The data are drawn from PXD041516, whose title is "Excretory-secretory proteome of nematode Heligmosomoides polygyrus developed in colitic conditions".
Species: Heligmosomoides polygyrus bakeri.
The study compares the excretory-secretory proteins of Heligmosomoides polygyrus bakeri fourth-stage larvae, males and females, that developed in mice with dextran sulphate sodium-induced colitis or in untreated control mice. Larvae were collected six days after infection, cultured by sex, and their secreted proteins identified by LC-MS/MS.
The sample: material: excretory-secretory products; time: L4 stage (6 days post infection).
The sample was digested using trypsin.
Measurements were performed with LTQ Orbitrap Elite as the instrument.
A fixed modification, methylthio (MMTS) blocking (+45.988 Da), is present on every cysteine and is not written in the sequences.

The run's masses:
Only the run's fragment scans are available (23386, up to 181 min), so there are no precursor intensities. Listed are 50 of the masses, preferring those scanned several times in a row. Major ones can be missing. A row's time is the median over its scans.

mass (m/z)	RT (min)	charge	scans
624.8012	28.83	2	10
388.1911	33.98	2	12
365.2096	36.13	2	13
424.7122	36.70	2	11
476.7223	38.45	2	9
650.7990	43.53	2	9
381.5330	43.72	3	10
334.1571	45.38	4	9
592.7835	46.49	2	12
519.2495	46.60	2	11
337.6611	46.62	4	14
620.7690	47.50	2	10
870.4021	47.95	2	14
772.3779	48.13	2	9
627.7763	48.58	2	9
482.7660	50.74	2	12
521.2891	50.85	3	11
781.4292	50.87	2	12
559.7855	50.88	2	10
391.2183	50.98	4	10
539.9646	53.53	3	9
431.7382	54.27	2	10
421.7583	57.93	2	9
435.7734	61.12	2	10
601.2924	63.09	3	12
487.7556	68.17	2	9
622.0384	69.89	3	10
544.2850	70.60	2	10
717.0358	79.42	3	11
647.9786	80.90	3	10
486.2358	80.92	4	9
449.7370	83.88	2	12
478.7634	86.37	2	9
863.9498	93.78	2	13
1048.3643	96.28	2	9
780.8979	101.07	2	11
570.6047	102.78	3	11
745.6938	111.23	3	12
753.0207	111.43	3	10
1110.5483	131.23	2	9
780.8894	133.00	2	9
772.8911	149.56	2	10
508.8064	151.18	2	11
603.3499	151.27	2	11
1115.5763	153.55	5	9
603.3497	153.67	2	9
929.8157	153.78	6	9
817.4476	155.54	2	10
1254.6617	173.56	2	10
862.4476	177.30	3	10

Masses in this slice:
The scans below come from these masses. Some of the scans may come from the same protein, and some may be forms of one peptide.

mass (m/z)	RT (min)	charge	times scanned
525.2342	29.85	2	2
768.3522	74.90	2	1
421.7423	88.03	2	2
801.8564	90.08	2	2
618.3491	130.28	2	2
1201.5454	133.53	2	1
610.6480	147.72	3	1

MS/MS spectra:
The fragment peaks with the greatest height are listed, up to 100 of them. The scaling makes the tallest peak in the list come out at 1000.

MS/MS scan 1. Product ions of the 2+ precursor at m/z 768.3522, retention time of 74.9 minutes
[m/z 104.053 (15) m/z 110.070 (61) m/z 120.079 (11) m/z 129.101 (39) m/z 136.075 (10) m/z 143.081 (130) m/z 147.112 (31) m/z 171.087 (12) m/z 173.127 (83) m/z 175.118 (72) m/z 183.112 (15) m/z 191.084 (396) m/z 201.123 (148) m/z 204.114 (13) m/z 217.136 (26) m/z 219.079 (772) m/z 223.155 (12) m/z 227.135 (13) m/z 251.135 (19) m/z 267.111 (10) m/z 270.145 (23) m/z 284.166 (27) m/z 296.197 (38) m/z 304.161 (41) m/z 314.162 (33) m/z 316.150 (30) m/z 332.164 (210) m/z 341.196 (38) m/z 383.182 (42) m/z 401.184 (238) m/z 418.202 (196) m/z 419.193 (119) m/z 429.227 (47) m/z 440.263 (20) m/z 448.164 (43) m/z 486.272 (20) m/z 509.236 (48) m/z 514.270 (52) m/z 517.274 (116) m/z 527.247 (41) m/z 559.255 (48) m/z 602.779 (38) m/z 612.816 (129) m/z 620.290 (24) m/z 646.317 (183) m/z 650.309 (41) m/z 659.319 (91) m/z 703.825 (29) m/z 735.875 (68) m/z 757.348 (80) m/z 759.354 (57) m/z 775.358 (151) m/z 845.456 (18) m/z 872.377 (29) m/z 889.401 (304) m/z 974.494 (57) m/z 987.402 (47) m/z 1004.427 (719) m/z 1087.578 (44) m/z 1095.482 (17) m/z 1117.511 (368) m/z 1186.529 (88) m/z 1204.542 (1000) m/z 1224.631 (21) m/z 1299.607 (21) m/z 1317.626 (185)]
Matched peaks:
* 175.118 = y1
* 304.161 = y2
* 418.202 = y3
* 517.274 = y4
* 646.317 = y5
* 775.358 = y6
* 889.401 = y7
* 1004.427 = y8
* 1117.511 = y9
* 559.255 = y9++
* 1204.542 = y10
* 602.779 = y10++
* 1317.626 = y11
* 659.319 = y11++
* 219.079 = b2
* 332.164 = b3
* 419.193 = b4
* 757.348 = y6-H2O
* 987.402 = y8-NH3
* 1186.529 = y10-H2O
* 1299.607 = y11-H2O
* 650.309 = y11-H2O++
* 401.184 = b4-H2O
* 514.270 = b5-H2O
* 872.377 = b8-H2O
* 191.084 = a2
* 759.354 = precursor-H2O++
* 173.127 = internal IS-CO
* 183.112 = internal IS-H2O
* 201.123 = internal IS
* 316.150 = internal SLD
* 104.053 = imm M
First choice: SMISLDNEEVNER
P(correct): 99%
Alternatives: none

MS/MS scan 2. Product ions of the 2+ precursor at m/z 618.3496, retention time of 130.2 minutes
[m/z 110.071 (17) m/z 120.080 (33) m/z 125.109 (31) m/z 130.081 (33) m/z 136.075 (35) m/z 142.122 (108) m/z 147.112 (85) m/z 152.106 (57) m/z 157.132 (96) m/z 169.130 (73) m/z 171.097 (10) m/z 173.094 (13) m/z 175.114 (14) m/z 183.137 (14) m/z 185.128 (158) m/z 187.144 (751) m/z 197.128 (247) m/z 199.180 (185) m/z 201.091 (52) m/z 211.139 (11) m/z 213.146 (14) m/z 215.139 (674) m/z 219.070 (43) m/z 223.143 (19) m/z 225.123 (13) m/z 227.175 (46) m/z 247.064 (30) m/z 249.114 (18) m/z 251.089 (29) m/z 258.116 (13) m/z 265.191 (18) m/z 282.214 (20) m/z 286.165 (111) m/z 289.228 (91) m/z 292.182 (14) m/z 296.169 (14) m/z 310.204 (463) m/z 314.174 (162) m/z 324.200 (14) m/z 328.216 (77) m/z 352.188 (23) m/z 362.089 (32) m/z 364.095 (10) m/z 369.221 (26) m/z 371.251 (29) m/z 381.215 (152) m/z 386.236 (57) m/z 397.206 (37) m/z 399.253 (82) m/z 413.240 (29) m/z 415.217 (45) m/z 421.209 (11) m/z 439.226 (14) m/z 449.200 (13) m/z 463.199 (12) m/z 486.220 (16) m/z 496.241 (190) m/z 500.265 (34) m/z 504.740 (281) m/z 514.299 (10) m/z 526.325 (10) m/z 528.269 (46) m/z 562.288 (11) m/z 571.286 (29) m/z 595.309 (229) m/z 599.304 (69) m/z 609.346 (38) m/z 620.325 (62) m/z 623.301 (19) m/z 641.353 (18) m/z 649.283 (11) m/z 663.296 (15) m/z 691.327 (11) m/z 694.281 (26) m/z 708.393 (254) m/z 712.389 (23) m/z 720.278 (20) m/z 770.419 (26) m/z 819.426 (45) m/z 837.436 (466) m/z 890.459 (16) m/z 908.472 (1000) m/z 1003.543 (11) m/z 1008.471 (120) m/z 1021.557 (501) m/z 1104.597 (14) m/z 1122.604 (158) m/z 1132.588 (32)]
Matched peaks:
* 147.112 = y1
* 381.215 = y3
* 496.241 = y4
* 595.309 = y5
* 708.393 = y6
* 837.436 = y7
* 908.472 = y8
* 1021.557 = y9
* 1122.604 = y10
* 215.139 = b2
* 819.426 = y7-H2O
* 890.459 = y8-H2O
* 1003.543 = y9-H2O
* 1104.597 = y10-H2O
* 197.128 = b2-H2O
* 187.144 = a2
* 609.346 = precursor-H2O++
* 157.132 = internal IA-CO
* 185.128 = internal IA
* 314.174 = internal IAE
* 413.240 = internal AEIV
* 415.217 = internal TIAE
* 449.200 = internal VDAY
* 136.075 = imm Y
First choice: LTIAEIVDAYK
P(correct): 99%
Alternatives: none

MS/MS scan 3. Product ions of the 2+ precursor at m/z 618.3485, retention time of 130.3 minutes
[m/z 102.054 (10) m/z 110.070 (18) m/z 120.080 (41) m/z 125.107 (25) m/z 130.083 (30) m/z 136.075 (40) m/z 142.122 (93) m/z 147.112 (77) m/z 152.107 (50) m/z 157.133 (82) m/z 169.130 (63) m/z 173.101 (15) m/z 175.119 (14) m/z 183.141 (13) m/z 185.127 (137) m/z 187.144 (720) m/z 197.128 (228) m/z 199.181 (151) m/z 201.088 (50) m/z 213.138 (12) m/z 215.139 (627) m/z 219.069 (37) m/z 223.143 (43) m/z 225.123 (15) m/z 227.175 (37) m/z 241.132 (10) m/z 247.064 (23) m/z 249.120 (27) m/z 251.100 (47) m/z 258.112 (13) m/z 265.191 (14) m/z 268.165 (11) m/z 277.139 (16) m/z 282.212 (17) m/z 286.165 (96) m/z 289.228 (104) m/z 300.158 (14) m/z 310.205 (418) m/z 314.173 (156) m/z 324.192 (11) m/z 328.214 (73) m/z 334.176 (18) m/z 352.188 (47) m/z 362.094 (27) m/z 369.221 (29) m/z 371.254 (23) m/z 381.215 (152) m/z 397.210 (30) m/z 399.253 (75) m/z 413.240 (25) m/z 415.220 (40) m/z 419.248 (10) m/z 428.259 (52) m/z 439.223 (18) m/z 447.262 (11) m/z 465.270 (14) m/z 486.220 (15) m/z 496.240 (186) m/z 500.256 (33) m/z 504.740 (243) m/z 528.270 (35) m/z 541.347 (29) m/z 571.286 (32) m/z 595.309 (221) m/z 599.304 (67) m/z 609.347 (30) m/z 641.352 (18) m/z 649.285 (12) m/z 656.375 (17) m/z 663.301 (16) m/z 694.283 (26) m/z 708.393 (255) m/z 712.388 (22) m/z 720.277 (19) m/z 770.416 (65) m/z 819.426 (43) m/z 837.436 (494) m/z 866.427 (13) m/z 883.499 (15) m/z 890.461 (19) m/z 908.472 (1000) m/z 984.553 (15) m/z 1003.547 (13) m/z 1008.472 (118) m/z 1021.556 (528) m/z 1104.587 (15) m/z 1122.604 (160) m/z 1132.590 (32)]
Same precursor as scan 2 and at about the same time. Shared peaks include that scan's y3, y4, y5, y6, y7, y8, y9 and y10.
Matched peaks:
* 147.112 = y1
* 381.215 = y3
* 496.240 = y4
* 595.309 = y5
* 708.393 = y6
* 837.436 = y7
* 908.472 = y8
* 1021.556 = y9
* 1122.604 = y10
* 215.139 = b2
* 819.426 = y7-H2O
* 890.461 = y8-H2O
* 1003.547 = y9-H2O
* 1104.587 = y10-H2O
* 197.128 = b2-H2O
* 187.144 = a2
* 609.347 = precursor-H2O++
* 157.133 = internal IA-CO
* 185.127 = internal IA
* 201.088 = internal AE
* 314.173 = internal IAE
* 413.240 = internal AEIV
* 415.220 = internal TIAE
* 102.054 = imm E
* 136.075 = imm Y
First choice: LTIAEIVDAYK
P(correct): 99%
Alternatives: none

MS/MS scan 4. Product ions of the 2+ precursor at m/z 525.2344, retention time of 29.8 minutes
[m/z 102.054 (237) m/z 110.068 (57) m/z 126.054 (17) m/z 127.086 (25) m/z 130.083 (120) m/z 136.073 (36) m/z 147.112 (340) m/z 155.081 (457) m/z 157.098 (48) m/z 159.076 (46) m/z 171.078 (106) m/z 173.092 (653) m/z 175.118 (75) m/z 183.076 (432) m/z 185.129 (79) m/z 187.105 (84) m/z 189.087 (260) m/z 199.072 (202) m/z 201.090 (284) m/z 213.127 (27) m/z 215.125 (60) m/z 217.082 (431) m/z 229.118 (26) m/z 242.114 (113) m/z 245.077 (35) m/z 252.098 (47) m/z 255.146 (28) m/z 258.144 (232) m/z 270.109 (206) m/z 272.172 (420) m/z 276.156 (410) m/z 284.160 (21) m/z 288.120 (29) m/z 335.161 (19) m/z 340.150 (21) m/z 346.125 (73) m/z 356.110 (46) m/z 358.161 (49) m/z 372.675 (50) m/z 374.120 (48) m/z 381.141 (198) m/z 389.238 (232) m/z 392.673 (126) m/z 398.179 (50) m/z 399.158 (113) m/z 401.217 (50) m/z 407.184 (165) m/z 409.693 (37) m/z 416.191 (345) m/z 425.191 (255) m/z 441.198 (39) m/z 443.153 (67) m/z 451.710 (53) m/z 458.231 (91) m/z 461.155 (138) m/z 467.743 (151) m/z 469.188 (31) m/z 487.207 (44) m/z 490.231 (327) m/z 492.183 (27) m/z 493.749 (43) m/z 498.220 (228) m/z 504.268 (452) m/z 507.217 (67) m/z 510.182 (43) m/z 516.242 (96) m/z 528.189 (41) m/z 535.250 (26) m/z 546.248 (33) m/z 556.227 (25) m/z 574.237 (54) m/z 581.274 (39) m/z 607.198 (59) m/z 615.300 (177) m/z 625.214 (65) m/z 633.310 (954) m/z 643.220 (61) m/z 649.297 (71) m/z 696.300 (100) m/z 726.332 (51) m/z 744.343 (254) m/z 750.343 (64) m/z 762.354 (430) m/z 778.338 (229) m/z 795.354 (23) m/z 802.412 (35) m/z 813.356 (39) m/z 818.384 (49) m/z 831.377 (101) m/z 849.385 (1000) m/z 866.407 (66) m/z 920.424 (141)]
Matched peaks:
* 147.112 = y1
* 276.156 = y2
* 389.238 = y3
* 504.268 = y4
* 633.310 = y5
* 762.354 = y6
* 849.385 = y7
* 920.424 = y8
* 201.090 = b2
* 288.120 = b3
* 258.144 = y2-H2O
* 615.300 = y5-H2O
* 744.343 = y6-H2O
* 372.675 = y6-H2O++
* 831.377 = y7-H2O
* 416.191 = y7-H2O++
* 451.710 = y8-H2O++
* 183.076 = b2-H2O
* 270.109 = b3-H2O
* 528.189 = b5-H2O
* 643.220 = b6-H2O
* 102.054 = a1
* 173.092 = a2
* 159.076 = internal AS
* 189.087 = internal SE-CO
* 199.072 = internal SE-H2O
* 217.082 = internal SE
* 229.118 = internal DI
* 245.077 = internal ED
* 340.150 = internal EDI-H2O
* 346.125 = internal SEE
* 356.110 = internal EED-H2O
* 358.161 = internal EDI
* 374.120 = internal EED
* 461.155 = internal SEED
* 487.207 = internal EEDI
First choice: EASEEDIEK
P(correct): 99%
Alternatives: none

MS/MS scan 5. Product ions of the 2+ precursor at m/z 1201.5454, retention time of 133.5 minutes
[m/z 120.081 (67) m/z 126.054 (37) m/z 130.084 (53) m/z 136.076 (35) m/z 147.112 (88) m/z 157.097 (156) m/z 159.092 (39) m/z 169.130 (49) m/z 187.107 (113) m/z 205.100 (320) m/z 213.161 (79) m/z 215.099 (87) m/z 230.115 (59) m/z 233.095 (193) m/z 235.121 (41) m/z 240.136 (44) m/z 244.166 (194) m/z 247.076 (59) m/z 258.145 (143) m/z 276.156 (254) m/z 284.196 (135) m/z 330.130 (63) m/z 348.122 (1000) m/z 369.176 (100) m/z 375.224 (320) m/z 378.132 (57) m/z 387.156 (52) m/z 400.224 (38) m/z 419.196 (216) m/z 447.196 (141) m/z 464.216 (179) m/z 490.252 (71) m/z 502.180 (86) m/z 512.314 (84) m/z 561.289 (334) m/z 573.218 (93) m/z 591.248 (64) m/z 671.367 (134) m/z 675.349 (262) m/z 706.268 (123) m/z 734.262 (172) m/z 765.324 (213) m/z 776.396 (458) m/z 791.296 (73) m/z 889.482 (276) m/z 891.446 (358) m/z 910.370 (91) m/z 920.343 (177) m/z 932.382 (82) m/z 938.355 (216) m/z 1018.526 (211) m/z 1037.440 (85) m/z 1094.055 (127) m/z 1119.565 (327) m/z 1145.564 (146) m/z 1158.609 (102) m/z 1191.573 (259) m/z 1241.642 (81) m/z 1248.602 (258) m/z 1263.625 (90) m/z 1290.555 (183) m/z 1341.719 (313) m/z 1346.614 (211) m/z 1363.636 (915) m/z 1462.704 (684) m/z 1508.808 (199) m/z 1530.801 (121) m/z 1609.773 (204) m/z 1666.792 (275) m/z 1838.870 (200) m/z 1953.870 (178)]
Matched peaks:
* 147.112 = y1
* 276.156 = y2
* 375.224 = y3
* 675.349 = y5
* 776.396 = y6
* 889.482 = y7
* 1018.526 = y8
* 1119.565 = y9
* 1248.602 = y10
* 1363.636 = y11
* 1462.704 = y12
* 1609.773 = y13
* 1666.792 = y14
* 1838.870 = y16
* 1953.870 = y17
* 233.095 = b2
* 348.122 = b3
* 447.196 = b4
* 734.262 = b7
* 791.296 = b8
* 938.355 = b9
* 1037.440 = b10
* 130.084 = y1-NH3
* 258.145 = y2-H2O
* 1346.614 = y11-NH3
* 920.343 = b9-H2O
* 205.100 = a2
* 419.196 = a4
* 706.268 = a7
* 247.076 = internal MD
* 330.130 = internal DVD
* 120.081 = imm F
* 159.092 = imm W
First choice: TMDVDGDGFVDETELTNWVEK selected as M+2
P(correct): 90%
Alternatives: none

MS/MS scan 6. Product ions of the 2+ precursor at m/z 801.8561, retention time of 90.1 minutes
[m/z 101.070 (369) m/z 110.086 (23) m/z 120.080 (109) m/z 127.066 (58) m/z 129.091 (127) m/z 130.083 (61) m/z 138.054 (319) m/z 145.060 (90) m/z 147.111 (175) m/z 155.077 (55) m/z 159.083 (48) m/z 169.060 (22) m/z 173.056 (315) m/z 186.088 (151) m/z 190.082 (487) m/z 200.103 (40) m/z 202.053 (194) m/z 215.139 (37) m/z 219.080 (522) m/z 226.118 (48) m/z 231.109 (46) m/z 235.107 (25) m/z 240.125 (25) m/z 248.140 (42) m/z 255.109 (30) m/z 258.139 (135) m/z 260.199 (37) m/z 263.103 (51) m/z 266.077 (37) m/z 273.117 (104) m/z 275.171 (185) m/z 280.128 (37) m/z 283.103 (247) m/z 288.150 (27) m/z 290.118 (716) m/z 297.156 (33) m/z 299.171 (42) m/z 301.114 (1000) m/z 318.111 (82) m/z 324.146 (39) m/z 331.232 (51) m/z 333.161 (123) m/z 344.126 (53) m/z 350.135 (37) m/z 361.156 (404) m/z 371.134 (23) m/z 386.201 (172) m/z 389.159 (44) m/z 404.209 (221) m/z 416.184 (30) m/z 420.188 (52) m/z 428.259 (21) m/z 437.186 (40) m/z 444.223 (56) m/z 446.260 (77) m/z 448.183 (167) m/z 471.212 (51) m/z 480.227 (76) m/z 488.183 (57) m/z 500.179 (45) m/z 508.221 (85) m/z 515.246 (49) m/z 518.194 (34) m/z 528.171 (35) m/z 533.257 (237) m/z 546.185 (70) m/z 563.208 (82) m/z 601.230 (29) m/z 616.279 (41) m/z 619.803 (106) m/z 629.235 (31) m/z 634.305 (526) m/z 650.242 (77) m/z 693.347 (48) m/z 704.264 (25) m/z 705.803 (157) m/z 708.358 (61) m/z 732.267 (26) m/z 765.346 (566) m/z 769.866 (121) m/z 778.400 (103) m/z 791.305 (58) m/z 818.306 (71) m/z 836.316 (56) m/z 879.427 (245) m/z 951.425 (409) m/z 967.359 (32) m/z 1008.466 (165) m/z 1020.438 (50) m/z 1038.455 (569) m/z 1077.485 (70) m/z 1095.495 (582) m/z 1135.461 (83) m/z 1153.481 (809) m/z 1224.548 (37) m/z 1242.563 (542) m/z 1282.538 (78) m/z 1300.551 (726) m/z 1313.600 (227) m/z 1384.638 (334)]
Matched peaks:
* 147.111 = y1
* 260.199 = y2
* 331.232 = y3
* 446.260 = y4
* 708.358 = y6
* 879.427 = y8
* 1008.466 = y9
* 1095.495 = y10
* 1242.563 = y11
* 1313.600 = y12
* 1384.638 = y13
* 219.080 = b2
* 290.118 = b3
* 361.156 = b4
* 508.221 = b5
* 1077.485 = y10-H2O
* 1224.548 = y11-H2O
* 226.118 = b3-CH4SO
* 297.156 = b4-CH4SO
* 444.223 = b5-CH4SO
* 333.161 = a4
* 480.227 = a5
* 283.103 = internal EGN-H2O
* 301.114 = internal EGN
* 437.186 = internal M[Oxidation]AAF
* 448.183 = internal EGNF
* 120.080 = imm F
First choice: AM[Oxidation]AAFSEGNFDDALK
P(correct): 99%
Alternatives: none

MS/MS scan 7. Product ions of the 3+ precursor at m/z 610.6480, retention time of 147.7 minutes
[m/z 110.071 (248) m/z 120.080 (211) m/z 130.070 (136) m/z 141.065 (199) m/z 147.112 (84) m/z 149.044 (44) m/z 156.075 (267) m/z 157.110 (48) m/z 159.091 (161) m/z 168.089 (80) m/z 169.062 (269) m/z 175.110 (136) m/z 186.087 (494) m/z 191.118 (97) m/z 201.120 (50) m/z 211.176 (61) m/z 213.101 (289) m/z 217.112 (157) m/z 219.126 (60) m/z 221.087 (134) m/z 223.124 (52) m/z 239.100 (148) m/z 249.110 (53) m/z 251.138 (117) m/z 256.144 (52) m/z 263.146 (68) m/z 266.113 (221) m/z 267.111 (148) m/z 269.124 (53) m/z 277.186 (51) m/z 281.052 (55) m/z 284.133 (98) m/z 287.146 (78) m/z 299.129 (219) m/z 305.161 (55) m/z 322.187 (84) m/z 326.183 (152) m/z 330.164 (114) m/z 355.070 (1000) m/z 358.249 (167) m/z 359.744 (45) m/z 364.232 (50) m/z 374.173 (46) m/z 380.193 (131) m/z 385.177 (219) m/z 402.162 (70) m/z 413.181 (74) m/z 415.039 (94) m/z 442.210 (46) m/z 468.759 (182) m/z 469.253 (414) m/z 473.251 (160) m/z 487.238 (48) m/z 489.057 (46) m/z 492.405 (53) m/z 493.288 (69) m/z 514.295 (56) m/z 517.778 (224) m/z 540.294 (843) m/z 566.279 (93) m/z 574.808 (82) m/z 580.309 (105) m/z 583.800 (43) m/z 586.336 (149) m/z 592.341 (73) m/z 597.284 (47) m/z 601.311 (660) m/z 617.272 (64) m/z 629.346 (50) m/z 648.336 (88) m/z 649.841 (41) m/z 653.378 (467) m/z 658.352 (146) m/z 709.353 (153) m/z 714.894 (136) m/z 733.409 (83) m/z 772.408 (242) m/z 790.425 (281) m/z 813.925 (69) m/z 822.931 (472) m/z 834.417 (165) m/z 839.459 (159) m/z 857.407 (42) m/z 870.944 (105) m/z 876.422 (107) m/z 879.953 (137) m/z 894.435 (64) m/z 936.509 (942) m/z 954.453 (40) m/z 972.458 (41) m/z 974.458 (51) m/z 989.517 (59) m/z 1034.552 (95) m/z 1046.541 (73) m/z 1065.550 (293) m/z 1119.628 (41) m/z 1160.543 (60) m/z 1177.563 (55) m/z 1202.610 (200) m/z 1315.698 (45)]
Matched peaks:
* 322.187 = y2
* 469.253 = y3
* 540.294 = y4
* 653.378 = y5
* 839.459 = y6
* 936.509 = y7
* 468.759 = y7++
* 1065.550 = y8
* 1202.610 = y9
* 1315.698 = y10
* 658.352 = y10++
* 714.894 = y11++
* 772.408 = y12++
* 822.931 = y13++
* 879.953 = y14++
* 186.087 = b2
* 402.162 = b4
* 894.435 = b8
* 1177.563 = b10
* 157.110 = y1-H2O
* 305.161 = y2-NH3
* 649.841 = y10-NH3++
* 813.925 = y13-H2O++
* 870.944 = y14-H2O++
* 169.062 = b2-NH3
* 269.124 = b3-H2O
* 876.422 = b8-H2O
* 974.458 = b9-NH3
* 487.238 = b9-H2O++
* 1160.543 = b10-NH3
* 267.111 = internal HE
* 330.164 = internal TDI
* 364.232 = internal ILH
* 380.193 = internal LHE
* 413.181 = internal EPW
* 110.071 = imm H
* 120.080 = imm F
* 159.091 = imm W
First choice: ANTDILHEPWLAFFR
P(correct): 99%
Alternatives: none

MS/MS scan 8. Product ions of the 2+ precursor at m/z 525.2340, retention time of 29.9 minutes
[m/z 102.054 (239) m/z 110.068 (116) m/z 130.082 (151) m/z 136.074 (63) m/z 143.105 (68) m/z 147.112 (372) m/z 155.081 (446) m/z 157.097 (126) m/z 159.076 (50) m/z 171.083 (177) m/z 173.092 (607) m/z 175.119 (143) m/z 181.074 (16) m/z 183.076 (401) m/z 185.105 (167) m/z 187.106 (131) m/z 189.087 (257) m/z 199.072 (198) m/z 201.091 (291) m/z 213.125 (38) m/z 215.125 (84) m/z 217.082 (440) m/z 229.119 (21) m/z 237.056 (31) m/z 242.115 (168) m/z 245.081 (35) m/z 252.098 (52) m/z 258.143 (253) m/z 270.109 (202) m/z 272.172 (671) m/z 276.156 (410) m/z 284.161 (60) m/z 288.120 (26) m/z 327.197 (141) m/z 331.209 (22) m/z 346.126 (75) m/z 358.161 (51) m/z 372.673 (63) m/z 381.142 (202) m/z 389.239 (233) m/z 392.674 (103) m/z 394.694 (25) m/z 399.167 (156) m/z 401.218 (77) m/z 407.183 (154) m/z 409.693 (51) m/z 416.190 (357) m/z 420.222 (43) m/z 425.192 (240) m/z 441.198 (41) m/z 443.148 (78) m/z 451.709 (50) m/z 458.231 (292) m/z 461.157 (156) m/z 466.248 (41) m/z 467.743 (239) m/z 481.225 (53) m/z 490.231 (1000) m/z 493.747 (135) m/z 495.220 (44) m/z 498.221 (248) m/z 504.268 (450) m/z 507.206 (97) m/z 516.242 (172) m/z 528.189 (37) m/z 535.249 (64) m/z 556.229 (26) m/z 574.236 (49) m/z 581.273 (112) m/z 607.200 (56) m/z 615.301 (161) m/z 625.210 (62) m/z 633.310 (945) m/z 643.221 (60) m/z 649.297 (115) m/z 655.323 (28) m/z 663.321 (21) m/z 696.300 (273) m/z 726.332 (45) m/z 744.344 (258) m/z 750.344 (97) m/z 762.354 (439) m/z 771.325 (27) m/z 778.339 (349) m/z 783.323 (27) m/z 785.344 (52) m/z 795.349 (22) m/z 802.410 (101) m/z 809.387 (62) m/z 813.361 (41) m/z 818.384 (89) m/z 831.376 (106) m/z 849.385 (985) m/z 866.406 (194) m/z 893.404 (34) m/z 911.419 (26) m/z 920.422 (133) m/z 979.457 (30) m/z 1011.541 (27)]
Same precursor as scan 4 and at about the same time. Shared peaks include scan 4's y1, y2, y3, y4, y5, y6, y7 and y8.
Matched peaks:
* 147.112 = y1
* 276.156 = y2
* 389.239 = y3
* 504.268 = y4
* 633.310 = y5
* 762.354 = y6
* 849.385 = y7
* 425.192 = y7++
* 920.422 = y8
* 288.120 = b3
* 258.143 = y2-H2O
* 615.301 = y5-H2O
* 744.344 = y6-H2O
* 372.673 = y6-H2O++
* 831.376 = y7-H2O
* 416.190 = y7-H2O++
* 451.709 = y8-H2O++
* 183.076 = b2-H2O
* 270.109 = b3-H2O
* 528.189 = b5-H2O
* 643.221 = b6-H2O
* 102.054 = a1
* 173.092 = a2
* 159.076 = internal AS
* 189.087 = internal SE-CO
* 199.072 = internal SE-H2O
* 217.082 = internal SE
* 229.119 = internal DI
* 346.126 = internal SEE
* 358.161 = internal EDI
First choice: EASEEDIEK
P(correct): 99%
Alternatives: none

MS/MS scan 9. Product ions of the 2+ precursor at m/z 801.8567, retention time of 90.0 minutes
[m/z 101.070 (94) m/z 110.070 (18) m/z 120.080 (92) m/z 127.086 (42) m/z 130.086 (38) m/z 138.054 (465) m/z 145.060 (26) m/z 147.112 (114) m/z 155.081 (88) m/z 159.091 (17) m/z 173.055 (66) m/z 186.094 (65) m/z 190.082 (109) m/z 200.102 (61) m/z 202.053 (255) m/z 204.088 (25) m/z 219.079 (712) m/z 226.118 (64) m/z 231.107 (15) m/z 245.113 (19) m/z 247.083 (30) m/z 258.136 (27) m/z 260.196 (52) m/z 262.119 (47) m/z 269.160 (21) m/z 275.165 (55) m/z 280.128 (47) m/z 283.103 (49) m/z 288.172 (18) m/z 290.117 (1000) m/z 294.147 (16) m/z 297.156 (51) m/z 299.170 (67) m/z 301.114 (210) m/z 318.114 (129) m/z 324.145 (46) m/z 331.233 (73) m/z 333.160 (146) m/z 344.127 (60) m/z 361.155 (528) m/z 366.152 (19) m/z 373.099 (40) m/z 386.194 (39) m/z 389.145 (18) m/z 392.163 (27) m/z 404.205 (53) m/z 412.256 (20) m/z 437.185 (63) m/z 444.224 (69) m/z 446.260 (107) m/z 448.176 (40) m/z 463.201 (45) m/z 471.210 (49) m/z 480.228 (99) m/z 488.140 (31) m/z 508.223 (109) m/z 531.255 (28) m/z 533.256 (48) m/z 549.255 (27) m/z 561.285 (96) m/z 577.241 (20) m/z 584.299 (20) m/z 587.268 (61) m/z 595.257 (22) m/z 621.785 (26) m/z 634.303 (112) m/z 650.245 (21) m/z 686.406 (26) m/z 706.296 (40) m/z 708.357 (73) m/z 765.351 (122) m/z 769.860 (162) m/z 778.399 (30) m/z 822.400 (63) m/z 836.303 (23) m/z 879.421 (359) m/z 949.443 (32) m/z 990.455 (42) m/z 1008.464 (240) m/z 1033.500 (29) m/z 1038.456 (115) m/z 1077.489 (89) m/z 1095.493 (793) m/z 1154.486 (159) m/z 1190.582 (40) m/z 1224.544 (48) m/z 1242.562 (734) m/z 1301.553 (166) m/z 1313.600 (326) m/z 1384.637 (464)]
The same precursor as scan 6 and at about the same time. Recurring here: scan 6's y4, y6, y8, y9, y10, y11, y12 and y13.
Matched peaks:
* 147.112 = y1
* 260.196 = y2
* 331.233 = y3
* 446.260 = y4
* 561.285 = y5
* 708.357 = y6
* 822.400 = y7
* 879.421 = y8
* 1008.464 = y9
* 1095.493 = y10
* 1242.562 = y11
* 621.785 = y11++
* 1313.600 = y12
* 1384.637 = y13
* 219.079 = b2
* 290.117 = b3
* 361.155 = b4
* 508.223 = b5
* 595.257 = b6
* 130.086 = y1-NH3
* 990.455 = y9-H2O
* 1077.489 = y10-H2O
* 1224.544 = y11-H2O
* 155.081 = b2-CH4SO
* 226.118 = b3-CH4SO
* 297.156 = b4-CH4SO
* 444.224 = b5-CH4SO
* 531.255 = b6-CH4SO
* 577.241 = b6-H2O
* 262.119 = a3
* 333.160 = a4
* 480.228 = a5
* 769.860 = precursor-CH4SO++
* 283.103 = internal EGN-H2O
* 301.114 = internal EGN
* 437.185 = internal M[Oxidation]AAF
* 120.080 = imm F
First choice: AM[Oxidation]AAFSEGNFDDALK
P(correct): 99%
Alternatives: none

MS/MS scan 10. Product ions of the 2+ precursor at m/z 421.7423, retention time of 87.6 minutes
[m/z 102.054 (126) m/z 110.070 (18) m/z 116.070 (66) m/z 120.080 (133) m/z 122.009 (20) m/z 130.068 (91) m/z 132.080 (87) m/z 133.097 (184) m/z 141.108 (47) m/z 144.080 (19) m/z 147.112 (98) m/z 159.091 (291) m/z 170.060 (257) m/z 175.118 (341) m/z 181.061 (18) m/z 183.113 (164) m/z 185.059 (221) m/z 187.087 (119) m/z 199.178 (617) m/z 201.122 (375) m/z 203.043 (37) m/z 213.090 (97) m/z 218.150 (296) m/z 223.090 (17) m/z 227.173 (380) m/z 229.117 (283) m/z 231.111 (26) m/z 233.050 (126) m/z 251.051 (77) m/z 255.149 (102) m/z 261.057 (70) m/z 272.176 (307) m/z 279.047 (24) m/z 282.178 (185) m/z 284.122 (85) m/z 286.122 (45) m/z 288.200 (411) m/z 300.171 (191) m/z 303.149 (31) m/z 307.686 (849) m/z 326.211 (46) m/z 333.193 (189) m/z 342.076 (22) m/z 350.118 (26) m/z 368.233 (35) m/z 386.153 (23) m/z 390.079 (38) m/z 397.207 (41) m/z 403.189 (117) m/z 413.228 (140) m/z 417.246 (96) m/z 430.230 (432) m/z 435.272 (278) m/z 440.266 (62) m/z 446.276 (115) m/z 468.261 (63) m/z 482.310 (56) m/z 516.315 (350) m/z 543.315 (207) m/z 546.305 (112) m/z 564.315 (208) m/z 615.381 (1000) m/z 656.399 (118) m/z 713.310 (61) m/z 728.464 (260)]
Matched peaks:
* 147.112 = y1
* 218.150 = y2
* 430.230 = y4
* 543.315 = y5
* 656.399 = y6
* 300.171 = b2
* 201.122 = y2-NH3
* 272.176 = a2
* 413.228 = precursor-NH3++
* 284.122 = internal PDA
* 397.207 = internal IPDA
* 159.091 = imm W
First choice: WLIPDAK
P(correct): 70%
Alternatives: none

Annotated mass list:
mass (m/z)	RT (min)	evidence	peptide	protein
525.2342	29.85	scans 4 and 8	EASEEDIEK	TPR_REGION domain-containing protein (A0A183FEC1)
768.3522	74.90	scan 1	SMISLDNEEVNER	Reticulocalbin-3 (A0A183F3L3)
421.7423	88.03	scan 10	WLIPDAK (uncertain)	Reticulocalbin-3 (A0A183F3L3), if the peptide is right
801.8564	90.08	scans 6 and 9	AM[Oxidation]AAFSEGNFDDALK	TPR_REGION domain-containing protein (A0A183FEC1)
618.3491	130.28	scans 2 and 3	LTIAEIVDAYK	Reticulocalbin-3 (A0A183F3L3)
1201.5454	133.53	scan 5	TMDVDGDGFVDETELTNWVEK selected as M+2	Reticulocalbin-3 (A0A183F3L3)
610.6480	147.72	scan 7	ANTDILHEPWLAFFR	TPR_REGION domain-containing protein (A0A183FEC1)

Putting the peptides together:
- Scans 1, 2, 3 and 5: 3 peptides of Reticulocalbin-3 (HPBE_LOCUS756, A0A183F3L3). These scans cover residues 16-49 and 215-225 of its 247 residues. Scan 10 may belong here too.
- Scans 4, 6, 7, 8 and 9: 3 peptides of TPR_REGION domain-containing protein (HPBE_LOCUS4711, A0A183FEC1). These scans cover residues 17-31, 105-113 and 121-135 of its 193 residues.